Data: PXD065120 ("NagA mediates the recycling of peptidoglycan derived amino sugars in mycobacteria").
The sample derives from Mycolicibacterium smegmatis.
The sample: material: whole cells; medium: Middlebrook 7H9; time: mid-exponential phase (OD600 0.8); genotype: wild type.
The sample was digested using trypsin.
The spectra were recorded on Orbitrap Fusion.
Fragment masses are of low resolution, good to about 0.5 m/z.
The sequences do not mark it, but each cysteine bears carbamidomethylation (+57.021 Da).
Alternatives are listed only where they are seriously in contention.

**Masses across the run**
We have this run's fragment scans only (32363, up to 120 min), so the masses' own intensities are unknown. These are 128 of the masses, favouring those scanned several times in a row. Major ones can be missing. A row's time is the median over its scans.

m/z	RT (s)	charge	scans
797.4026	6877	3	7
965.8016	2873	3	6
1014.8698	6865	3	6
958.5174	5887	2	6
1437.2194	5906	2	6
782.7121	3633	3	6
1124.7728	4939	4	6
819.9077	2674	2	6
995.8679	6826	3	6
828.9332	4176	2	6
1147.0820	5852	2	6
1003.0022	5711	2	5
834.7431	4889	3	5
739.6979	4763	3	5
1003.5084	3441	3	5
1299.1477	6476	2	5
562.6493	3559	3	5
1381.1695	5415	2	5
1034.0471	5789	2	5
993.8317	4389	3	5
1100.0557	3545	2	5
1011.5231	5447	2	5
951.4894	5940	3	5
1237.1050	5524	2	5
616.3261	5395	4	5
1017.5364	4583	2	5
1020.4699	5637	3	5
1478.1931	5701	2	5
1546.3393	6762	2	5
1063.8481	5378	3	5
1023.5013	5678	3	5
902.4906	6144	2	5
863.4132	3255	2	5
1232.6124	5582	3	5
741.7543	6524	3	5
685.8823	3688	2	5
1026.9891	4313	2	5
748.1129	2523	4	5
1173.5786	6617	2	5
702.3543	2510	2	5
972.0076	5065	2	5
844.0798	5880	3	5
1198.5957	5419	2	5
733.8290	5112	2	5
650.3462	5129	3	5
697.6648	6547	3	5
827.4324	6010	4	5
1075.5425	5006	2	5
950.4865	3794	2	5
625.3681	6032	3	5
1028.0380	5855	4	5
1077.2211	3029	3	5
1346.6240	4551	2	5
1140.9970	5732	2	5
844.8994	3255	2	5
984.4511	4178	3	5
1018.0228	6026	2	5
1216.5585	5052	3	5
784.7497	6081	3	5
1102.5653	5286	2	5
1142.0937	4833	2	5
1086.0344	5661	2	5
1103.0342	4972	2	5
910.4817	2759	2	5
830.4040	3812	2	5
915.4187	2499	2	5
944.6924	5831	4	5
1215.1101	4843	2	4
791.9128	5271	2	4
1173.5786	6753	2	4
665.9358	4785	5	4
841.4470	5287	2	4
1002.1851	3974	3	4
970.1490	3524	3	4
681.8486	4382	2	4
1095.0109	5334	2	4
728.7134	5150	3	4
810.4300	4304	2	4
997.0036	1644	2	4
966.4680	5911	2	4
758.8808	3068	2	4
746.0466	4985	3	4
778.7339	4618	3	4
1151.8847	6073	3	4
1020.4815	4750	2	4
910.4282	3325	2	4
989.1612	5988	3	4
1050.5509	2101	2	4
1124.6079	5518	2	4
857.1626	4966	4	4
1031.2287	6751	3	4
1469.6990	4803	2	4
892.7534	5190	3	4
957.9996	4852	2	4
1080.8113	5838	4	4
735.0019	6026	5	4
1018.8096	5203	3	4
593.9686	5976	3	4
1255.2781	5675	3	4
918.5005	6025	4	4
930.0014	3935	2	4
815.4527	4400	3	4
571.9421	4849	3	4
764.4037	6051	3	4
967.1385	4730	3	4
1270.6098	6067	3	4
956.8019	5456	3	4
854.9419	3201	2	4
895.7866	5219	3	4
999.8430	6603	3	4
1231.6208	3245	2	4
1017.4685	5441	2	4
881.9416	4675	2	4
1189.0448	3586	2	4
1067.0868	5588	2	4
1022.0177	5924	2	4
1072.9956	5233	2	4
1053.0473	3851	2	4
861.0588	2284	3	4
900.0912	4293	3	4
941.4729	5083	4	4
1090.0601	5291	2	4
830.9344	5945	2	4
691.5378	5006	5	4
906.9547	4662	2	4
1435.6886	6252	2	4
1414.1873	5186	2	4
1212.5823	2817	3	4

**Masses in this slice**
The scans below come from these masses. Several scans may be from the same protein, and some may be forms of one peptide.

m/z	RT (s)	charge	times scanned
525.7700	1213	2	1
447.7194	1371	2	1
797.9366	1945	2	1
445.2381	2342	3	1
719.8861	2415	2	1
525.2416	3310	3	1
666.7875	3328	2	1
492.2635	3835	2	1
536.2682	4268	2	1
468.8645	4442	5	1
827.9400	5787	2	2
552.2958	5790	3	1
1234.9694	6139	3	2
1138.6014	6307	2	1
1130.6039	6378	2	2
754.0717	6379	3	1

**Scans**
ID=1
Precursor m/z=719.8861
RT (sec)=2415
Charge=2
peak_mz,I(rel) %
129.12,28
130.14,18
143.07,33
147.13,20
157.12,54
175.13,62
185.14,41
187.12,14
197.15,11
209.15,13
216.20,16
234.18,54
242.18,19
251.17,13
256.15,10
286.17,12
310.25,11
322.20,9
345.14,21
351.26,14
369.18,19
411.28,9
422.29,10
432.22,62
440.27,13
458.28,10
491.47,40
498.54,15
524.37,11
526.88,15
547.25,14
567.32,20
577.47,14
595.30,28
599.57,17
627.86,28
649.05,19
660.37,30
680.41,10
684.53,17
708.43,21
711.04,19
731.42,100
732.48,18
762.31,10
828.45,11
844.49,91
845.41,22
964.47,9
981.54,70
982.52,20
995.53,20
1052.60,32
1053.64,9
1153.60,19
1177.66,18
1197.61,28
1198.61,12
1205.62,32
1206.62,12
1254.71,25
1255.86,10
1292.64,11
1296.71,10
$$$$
Ion assignments:
157.12 → a2
175.13 → y1
185.14 → b2
286.17 → b3
369.18 → b4-18
432.22 → y4
440.27 → b5-18
458.28 → b5
491.47 → y9^2
526.88 → y10^2
547.25 → y5
567.32 → a6
577.47 → y11^2 or b6-18
595.30 → b6
627.86 → y12^2
660.37 → y6
680.41 → a7
684.53 → y13^2
708.43 → b7
711.04 → p-18^2
731.42 → y7
732.48 → y7 iso1
844.49 → y8
845.41 → y8 iso1
964.47 → y9-17
981.54 → y9
982.52 → y9 iso1
1052.60 → y10
1053.64 → y10 iso1
1153.60 → y11
1254.71 → y12
1255.86 → y12 iso1
Assignment: AITTAHLALDAADR [99%]

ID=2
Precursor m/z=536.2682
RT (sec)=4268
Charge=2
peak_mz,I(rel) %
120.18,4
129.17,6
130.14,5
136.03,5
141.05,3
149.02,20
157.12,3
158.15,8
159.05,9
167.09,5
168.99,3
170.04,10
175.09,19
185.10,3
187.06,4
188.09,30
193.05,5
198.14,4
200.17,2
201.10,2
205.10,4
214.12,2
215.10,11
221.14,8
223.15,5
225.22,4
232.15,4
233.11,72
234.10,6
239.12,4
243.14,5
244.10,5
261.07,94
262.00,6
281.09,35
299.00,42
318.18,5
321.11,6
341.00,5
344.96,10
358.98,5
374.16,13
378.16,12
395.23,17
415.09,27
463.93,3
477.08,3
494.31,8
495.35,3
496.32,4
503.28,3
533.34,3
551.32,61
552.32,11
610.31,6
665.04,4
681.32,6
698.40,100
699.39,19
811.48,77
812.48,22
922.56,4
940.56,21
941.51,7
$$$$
Ion assignments:
120.18 → F immonium
136.03 → Y immonium
157.12 → y1-18
158.15 → y1-17
175.09 → y1
233.11 → a2
243.14 → b2-18
261.07 → b2
321.11 → y2-17
374.16 → b3
378.16 → y3-17
395.23 → y3
494.31 → y4
495.35 → y4 iso1
503.28 → b4-18
533.34 → y5-18
551.32 → y5
552.32 → y5 iso1
681.32 → y6-17
698.40 → y6
699.39 → y6 iso1
811.48 → y7
812.48 → y7 iso1
922.56 → y8-18
940.56 → y8
941.51 → y8 iso1
Assignment: MEIFGVGYR [99%]

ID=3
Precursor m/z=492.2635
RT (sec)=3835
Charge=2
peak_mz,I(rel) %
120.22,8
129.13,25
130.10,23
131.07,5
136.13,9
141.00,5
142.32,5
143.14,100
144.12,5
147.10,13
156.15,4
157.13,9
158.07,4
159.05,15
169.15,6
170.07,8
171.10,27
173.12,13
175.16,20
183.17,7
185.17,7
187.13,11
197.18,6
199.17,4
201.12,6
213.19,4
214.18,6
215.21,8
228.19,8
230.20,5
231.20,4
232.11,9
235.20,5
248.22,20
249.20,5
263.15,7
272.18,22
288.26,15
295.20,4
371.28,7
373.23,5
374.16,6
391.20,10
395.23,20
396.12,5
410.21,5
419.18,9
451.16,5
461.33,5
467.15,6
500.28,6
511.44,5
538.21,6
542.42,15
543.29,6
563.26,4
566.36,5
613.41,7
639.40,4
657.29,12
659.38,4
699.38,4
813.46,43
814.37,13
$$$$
Ion assignments:
120.22 → F immonium
129.13 → y1-18
143.14 → a2
147.10 → y1
171.10 → b2
228.19 → b3
230.20 → y2-18
248.22 → y2
395.23 → y3
396.12 → y3 iso1
542.42 → y4
543.29 → y4 iso1
639.40 → y5-18
657.29 → y5
813.46 → y7
814.37 → y7 iso1
Assignment: AVGVDFFTK [99%]

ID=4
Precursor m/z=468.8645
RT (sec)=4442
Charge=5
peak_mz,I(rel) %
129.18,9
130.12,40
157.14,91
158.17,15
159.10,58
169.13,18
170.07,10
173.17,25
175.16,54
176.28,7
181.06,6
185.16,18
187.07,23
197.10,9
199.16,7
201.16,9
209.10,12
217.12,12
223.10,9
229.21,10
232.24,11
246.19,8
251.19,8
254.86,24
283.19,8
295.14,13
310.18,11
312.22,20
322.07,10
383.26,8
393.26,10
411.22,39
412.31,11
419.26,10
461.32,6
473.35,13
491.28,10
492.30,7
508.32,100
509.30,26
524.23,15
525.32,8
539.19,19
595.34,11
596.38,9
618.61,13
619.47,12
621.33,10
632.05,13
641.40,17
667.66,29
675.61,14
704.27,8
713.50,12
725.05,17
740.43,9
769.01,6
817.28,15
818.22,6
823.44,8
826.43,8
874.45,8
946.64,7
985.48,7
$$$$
Relative to scan 1, the neutral mass is about 901.53 Da heavier. Recurring here: that scan's b2, b6 and y1.
Ion assignments:
157.14 → a2 or y1-18
159.10 → W immonium
175.16 → y1
185.16 → b2
254.86 → y4^2
295.14 → y2-17
312.22 → y2
393.26 → y3-18
411.22 → y3
412.31 → y3 iso1
491.28 → y4-17
508.32 → y4
509.30 → y4 iso1
595.34 → b6
621.33 → y5
632.05 → y10^2
667.66 → y11^2
725.05 → y12^2
817.28 → y14^2
874.45 → b9-18
Assignment: AITTAHLALDAADRLWIPVHR [99%]

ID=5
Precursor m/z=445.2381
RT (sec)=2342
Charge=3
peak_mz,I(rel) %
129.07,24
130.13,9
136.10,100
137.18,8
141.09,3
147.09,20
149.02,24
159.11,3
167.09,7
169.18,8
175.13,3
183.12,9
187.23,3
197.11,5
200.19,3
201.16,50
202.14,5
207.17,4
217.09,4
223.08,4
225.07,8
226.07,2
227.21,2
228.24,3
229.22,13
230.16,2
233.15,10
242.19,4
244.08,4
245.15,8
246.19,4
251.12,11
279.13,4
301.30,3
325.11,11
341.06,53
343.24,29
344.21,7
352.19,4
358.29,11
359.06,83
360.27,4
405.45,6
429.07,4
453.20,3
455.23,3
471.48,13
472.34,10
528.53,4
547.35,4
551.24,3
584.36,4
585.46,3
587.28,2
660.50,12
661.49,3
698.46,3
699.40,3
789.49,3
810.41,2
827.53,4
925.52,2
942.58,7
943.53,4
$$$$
Ion assignments:
129.07 → y1-18
136.10 → Y immonium
147.09 → y1
229.22 → y2-17
251.12 → a2
279.13 → b2
325.11 → y3-18
343.24 → y3
471.48 → y4
528.53 → y9^2
584.36 → y5
698.46 → y6
827.53 → y7
942.58 → y8
943.53 → y8 iso1
Assignment: YDLDENLKPVK [99%]

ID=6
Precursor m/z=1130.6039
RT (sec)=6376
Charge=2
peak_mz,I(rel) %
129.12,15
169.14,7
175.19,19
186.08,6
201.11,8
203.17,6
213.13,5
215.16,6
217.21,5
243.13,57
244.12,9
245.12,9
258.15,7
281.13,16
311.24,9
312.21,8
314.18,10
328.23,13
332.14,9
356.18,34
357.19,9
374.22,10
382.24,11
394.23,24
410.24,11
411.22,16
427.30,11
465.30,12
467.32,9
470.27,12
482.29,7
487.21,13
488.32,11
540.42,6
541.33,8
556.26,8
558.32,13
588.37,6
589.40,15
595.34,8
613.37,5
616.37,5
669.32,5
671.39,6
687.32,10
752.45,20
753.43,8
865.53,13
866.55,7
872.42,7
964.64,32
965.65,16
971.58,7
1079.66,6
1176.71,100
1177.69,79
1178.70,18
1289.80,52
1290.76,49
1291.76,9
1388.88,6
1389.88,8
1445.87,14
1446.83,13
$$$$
Ion assignments:
175.19 → y1
215.16 → a3
243.13 → b3
328.23 → a4
356.18 → b4
357.19 → b4 iso1
470.27 → b5-17
487.21 → b5
488.32 → y4
540.42 → b6-18
541.33 → b6-17
558.32 → b6
589.40 → y5
669.32 → b7-18
687.32 → b7
752.45 → y6
753.43 → y6 iso1
865.53 → y7
866.55 → y7 iso1
872.42 → b9
964.64 → y8
965.65 → y8 iso1
971.58 → b10
1079.66 → y9
1176.71 → y10
1177.69 → y10 iso1
1289.80 → y11
1290.76 → y11 iso1
1388.88 → y12
1445.87 → y13
1446.83 → y13 iso1
Assignment: GGQLMAEQGVLPDVLYTSLLR [99%]

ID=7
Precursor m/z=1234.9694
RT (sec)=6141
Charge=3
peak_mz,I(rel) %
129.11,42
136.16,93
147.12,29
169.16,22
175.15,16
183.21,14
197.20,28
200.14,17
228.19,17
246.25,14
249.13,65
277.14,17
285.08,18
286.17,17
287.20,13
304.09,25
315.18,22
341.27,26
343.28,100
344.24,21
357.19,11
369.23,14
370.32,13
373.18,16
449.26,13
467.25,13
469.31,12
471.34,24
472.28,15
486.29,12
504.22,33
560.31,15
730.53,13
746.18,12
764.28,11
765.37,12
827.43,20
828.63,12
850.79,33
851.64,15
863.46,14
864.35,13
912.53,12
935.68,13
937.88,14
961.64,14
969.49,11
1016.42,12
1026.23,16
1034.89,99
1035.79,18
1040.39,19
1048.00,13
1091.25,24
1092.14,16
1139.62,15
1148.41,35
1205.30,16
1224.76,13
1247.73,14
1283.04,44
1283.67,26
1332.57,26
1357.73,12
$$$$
Against scan 5, this peptide measures about 2369.19 Da heavier. Recurring here: scan 5's y1, y3, y4 and y7.
Ion assignments:
129.11 → y1-18
136.16 → Y immonium
147.12 → y1
228.19 → y2-18
246.25 → y2
249.13 → a2
277.14 → b2
343.28 → y3
449.26 → b4
471.34 → y4
764.28 → b7-18
827.43 → y7
850.79 → y14^2
935.68 → y16^2
1034.89 → y18^2
1040.39 → b9
1091.25 → y19^2
1148.41 → y20^2
1283.04 → y23^2
1332.57 → y24^2
Assignment: YLDGMSDEEVVGLNIPTGIPLRYDLDENLKPVK [90%]

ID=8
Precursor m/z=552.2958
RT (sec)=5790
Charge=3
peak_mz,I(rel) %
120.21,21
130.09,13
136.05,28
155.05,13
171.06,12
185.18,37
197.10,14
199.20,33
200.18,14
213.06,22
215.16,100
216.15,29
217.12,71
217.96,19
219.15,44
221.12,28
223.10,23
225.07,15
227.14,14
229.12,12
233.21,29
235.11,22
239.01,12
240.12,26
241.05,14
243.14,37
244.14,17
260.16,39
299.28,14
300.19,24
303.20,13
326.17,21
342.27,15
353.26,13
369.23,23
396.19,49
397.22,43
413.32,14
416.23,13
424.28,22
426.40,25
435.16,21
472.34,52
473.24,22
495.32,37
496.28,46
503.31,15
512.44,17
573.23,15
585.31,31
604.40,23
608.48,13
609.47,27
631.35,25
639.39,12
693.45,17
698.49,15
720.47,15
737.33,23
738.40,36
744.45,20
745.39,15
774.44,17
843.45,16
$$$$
Ion assignments:
130.09 → y1-17
136.05 → Y immonium
219.15 → a2
229.12 → b2-18
260.16 → y2
326.17 → b3-18
472.34 → y4
473.24 → y4 iso1
585.31 → y5
698.49 → y6 or b12^2
Assignment: FVPYYESAILPDLK [90%]

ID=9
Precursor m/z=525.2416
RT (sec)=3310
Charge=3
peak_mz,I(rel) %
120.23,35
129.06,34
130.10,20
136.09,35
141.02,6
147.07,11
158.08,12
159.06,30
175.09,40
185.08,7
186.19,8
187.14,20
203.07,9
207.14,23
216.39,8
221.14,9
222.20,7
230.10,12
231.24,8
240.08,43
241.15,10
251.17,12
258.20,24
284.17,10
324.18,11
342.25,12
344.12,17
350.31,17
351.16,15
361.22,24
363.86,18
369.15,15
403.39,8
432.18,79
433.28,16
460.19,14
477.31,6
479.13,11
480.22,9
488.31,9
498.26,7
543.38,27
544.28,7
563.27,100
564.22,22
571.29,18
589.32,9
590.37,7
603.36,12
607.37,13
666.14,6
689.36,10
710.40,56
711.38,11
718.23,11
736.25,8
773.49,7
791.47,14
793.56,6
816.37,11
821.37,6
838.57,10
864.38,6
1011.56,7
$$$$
Ion assignments:
120.23 → F immonium
136.09 → Y immonium
158.08 → y1-17
159.06 → W immonium
175.09 → y1
230.10 → a2
240.08 → b4^2 or b2-18
258.20 → b2
361.22 → y2
369.15 → b6^2
432.18 → y3
433.28 → y3 iso1
460.19 → b4-18
563.27 → y4
564.22 → y4 iso1
589.32 → b5-18
607.37 → b5 or b10^2
710.40 → y5
711.38 → y5 iso1
736.25 → b6
821.37 → y6-17
864.38 → b7
1011.56 → b8
Assignment: EKYGEEQFMAWR [99%]

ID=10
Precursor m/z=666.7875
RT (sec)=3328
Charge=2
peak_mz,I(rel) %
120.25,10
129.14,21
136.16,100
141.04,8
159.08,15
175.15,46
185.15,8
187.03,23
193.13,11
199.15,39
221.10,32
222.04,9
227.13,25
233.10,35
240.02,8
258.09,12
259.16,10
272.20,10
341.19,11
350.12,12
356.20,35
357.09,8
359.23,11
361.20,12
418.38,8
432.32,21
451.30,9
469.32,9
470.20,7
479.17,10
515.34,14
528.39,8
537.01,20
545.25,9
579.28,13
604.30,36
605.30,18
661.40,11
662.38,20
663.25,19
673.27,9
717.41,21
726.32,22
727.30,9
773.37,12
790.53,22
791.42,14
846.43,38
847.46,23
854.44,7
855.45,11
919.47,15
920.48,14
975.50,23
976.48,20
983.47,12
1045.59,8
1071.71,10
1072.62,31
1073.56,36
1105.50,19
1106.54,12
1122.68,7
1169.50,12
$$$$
Compared with scan 9, this peptide measures about 241.14 Da lighter. Recurring here: that scan's y1, y2 and y3.
Ion assignments:
120.25 → F immonium
159.08 → W immonium
175.15 → y1
193.13 → a2
221.10 → b2
350.12 → b3
361.20 → y2
432.32 → y3
451.30 → a4
479.17 → b4
579.28 → y4
726.32 → y5
727.30 → y5 iso1
854.44 → y6
983.47 → y7
1169.50 → y9
Assignment: YGEEQFM[Oxidation]AWR [99%]

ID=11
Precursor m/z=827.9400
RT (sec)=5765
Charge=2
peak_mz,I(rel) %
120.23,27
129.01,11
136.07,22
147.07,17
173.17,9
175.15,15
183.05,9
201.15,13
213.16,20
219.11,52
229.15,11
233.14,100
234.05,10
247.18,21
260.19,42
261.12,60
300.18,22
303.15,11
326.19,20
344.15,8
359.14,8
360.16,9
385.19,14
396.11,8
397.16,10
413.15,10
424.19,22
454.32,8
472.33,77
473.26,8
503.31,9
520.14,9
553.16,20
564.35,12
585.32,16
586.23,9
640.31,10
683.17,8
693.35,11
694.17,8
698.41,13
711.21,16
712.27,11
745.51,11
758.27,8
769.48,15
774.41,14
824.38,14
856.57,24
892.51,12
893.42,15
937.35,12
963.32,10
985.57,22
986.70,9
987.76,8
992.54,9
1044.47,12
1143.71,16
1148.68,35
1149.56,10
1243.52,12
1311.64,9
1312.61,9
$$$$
Same neutral mass as scan 8, at another charge and at about the same time. The peaks in common include scan 8's y2, y4 and y5.
Ion assignments:
129.01 → y1-18
136.07 → Y immonium
147.07 → y1
219.11 → a2
229.15 → b2-18
247.18 → b2
260.19 → y2
326.19 → b3-18
344.15 → b3
385.19 → y7^2
454.32 → y4-18
472.33 → y4
473.26 → y4 iso1
585.32 → y5
698.41 → y6
769.48 → y7
856.57 → y8
985.57 → y9
986.70 → y9 iso1
1148.68 → y10
1149.56 → y10 iso1
1311.64 → y11
Assignment: FVPYYESAILPDLK [99%]

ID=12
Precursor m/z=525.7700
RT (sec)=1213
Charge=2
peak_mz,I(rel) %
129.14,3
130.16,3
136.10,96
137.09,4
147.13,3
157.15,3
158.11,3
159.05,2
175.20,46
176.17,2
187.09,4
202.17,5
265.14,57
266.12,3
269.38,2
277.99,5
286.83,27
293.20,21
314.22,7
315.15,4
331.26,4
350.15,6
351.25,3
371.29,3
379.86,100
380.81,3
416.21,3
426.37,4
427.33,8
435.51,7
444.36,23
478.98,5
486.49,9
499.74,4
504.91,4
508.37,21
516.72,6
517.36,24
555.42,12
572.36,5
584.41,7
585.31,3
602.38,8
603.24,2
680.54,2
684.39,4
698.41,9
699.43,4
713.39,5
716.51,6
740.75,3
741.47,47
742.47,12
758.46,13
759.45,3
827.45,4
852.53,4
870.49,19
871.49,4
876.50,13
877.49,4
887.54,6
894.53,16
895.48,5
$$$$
Ion assignments:
157.15 → y1-18
175.20 → y1
265.14 → a2
286.83 → y4^2
293.20 → b2
314.22 → y2-17
331.26 → y2
350.15 → b3
379.86 → y6^2
426.37 → y3-18
427.33 → y3-17
444.36 → y3
555.42 → y4-17
572.36 → y4
741.47 → y6-17
742.47 → y6-17 iso1
758.46 → y6
759.45 → y6 iso1
870.49 → y7-17
871.49 → y7-17 iso1
876.50 → b7
877.49 → b7 iso1
887.54 → y7
Assignment: YEGEQIRR [99%]

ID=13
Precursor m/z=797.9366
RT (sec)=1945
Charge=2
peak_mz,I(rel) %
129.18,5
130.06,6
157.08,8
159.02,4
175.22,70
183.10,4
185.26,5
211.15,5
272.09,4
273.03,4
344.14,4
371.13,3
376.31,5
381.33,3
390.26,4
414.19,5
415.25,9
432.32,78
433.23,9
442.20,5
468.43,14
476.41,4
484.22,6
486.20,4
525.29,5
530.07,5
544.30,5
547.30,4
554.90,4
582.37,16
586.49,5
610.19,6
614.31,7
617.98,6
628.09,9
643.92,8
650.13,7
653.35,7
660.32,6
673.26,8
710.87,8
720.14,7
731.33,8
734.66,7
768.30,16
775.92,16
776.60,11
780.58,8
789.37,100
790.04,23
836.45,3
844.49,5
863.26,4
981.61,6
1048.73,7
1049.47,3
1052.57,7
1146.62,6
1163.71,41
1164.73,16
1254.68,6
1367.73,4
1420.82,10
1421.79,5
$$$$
Against scan 1, this peptide measures about 156.10 Da heavier. The peaks in common include scan 1's y5, y6, y7, y8, y9, y10, y12 and y12^2. Shifted by that mass: scan 1's b3 to 442.20 (b4 here), b5 to 614.31 (b6 here).
Ion assignments:
129.18 → a1
157.08 → y1-18
175.22 → y1
211.15 → b2-17
344.14 → y3-17
415.25 → y4-17
432.32 → y4
433.23 → y4 iso1
442.20 → b4
468.43 → b9^2
525.29 → b5-18
547.30 → y5
582.37 → b11^2
586.49 → a6
614.31 → b6
628.09 → y12^2
660.32 → y6
720.14 → y14^2
731.33 → y7
789.37 → p-18^2
844.49 → y8
981.61 → y9
1048.73 → b10
1052.57 → y10
1146.62 → b11-17
1163.71 → b11
1164.73 → b11 iso1
1254.68 → y12
1367.73 → y13
1420.82 → b14
Assignment: RAITTAHLALDAADR [99%]

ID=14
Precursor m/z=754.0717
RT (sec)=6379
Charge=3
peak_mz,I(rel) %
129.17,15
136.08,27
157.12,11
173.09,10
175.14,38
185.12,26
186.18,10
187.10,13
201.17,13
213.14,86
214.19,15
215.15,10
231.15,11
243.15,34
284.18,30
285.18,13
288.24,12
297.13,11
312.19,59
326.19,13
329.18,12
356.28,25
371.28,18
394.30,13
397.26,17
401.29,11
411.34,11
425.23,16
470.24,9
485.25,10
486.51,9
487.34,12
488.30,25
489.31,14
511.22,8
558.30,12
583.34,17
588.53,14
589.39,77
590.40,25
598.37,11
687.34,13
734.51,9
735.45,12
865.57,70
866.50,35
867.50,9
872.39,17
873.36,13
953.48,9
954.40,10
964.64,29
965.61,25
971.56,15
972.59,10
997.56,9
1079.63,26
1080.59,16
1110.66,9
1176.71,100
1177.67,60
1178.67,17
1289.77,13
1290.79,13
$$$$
The same neutral mass as scan 6, in a different charge state and at about the same time. Recurring here: scan 6's y1, y4, y5, y7, y8, y9, y10 and y11.
Ion assignments:
136.08 → Y immonium
157.12 → y1-18
175.14 → y1
201.17 → y3^2
243.15 → b3
288.24 → y2
356.28 → b4
401.29 → y3
470.24 → b5-17 or y4-18
486.51 → b10^2
487.34 → b5
488.30 → y4
558.30 → b6
589.39 → y5
590.40 → y5 iso1
687.34 → b7
735.45 → y6-17
865.57 → y7
866.50 → y7 iso1
872.39 → b9
953.48 → b10-18 or y17^2
964.64 → y8
971.56 → b10
972.59 → b10 iso1
1079.63 → y9
1080.59 → y9 iso1
1176.71 → y10
1177.67 → y10 iso1
1289.77 → y11
1290.79 → y11 iso1
Assignment: GGQLMAEQGVLPDVLYTSLLR [99%]

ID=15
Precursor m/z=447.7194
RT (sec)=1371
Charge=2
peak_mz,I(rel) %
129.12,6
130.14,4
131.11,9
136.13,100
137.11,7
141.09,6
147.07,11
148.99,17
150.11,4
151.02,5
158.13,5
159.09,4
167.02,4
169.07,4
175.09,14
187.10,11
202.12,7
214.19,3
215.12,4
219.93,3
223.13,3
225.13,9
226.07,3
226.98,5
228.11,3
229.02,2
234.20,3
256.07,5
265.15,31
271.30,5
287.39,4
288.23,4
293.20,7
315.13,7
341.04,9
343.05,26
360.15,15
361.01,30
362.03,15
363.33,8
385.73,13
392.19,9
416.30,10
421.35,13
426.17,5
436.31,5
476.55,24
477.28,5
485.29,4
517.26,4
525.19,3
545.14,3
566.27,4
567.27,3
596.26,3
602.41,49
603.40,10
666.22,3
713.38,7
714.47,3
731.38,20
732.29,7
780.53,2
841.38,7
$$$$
Against scan 12, this peptide measures about 156.10 Da lighter. The peaks in common include scan 12's b2 and y1. Shifted by that mass: scan 12's y4 to 416.30 (y3 here), y6 to 602.41 (y5 here), y7 to 731.38 (y6 here).
Ion assignments:
158.13 → y1-17
175.09 → y1
265.15 → a2
293.20 → b2
416.30 → y3
602.41 → y5
603.40 → y5 iso1
713.38 → y6-18
731.38 → y6
732.29 → y6 iso1
Assignment: YEGEQIR [99%]

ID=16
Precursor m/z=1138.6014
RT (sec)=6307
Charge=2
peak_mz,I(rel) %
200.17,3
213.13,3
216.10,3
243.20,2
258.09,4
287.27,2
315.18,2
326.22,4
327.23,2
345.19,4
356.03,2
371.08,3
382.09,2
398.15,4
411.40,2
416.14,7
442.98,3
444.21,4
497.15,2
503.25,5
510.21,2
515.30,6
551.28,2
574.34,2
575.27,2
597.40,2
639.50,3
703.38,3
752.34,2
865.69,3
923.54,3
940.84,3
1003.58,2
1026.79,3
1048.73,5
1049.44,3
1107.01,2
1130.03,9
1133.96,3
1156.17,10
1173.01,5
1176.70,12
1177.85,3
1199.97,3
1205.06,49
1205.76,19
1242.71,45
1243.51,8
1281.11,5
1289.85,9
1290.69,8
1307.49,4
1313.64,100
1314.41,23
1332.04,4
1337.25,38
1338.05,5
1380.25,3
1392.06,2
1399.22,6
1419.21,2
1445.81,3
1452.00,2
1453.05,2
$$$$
Relative to scan 14, this peptide measures about 15.99 Da heavier. Shared peaks include that scan's b3, b4, y7, y10 and y11. Moved by the same mass: scan 14's b5 to 503.25, b6 to 574.34, b7 to 703.38.
Ion assignments:
243.20 → b3
356.03 → b4
503.25 → b5
574.34 → b6
703.38 → b7
752.34 → y6
865.69 → y7
1176.70 → y10
1177.85 → y10 iso1
1289.85 → y11
1290.69 → y11 iso1
1445.81 → y13
Assignment: GGQLM[Oxidation]AEQGVLPDVLYTSLLR [90%]

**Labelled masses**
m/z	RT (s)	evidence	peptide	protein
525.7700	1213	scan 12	YEGEQIRR	rplF
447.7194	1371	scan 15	YEGEQIR	rplF
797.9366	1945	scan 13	RAITTAHLALDAADR	gpmA
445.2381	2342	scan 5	YDLDENLKPVK	gpmA
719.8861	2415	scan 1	AITTAHLALDAADR	gpmA
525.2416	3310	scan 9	EKYGEEQFMAWR	gpmA
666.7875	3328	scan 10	YGEEQFM[Oxidation]AWR	gpmA
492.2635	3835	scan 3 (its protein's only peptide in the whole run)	AVGVDFFTK	MSMEG_1482 (rests on one peptide)
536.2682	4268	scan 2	MEIFGVGYR	rplF
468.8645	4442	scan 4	AITTAHLALDAADRLWIPVHR	gpmA
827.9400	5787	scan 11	FVPYYESAILPDLK	gpmA
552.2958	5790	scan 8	FVPYYESAILPDLK	gpmA
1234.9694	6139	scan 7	YLDGMSDEEVVGLNIPTGIPLRYDLDENLKPVK	gpmA
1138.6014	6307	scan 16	GGQLM[Oxidation]AEQGVLPDVLYTSLLR	gpmA
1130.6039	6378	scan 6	GGQLMAEQGVLPDVLYTSLLR	gpmA
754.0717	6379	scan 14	GGQLMAEQGVLPDVLYTSLLR	gpmA

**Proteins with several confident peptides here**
- Scans 1, 4, 5, 6, 7, 8, 9, 10, 11, 13, 14 and 16: 9 peptides of 2,3-bisphosphoglycerate-dependent phosphoglycerate mutase (gpmA, A0QR00). These scans cover residues 39-81, 103-114, 157-170 and 190-222 of its 247 residues.
- Scans 2, 12 and 15: 3 peptides of Large ribosomal subunit protein uL6 (rplF, A0QSG4). These scans cover residues 88-96 and 165-172 of its 179 residues.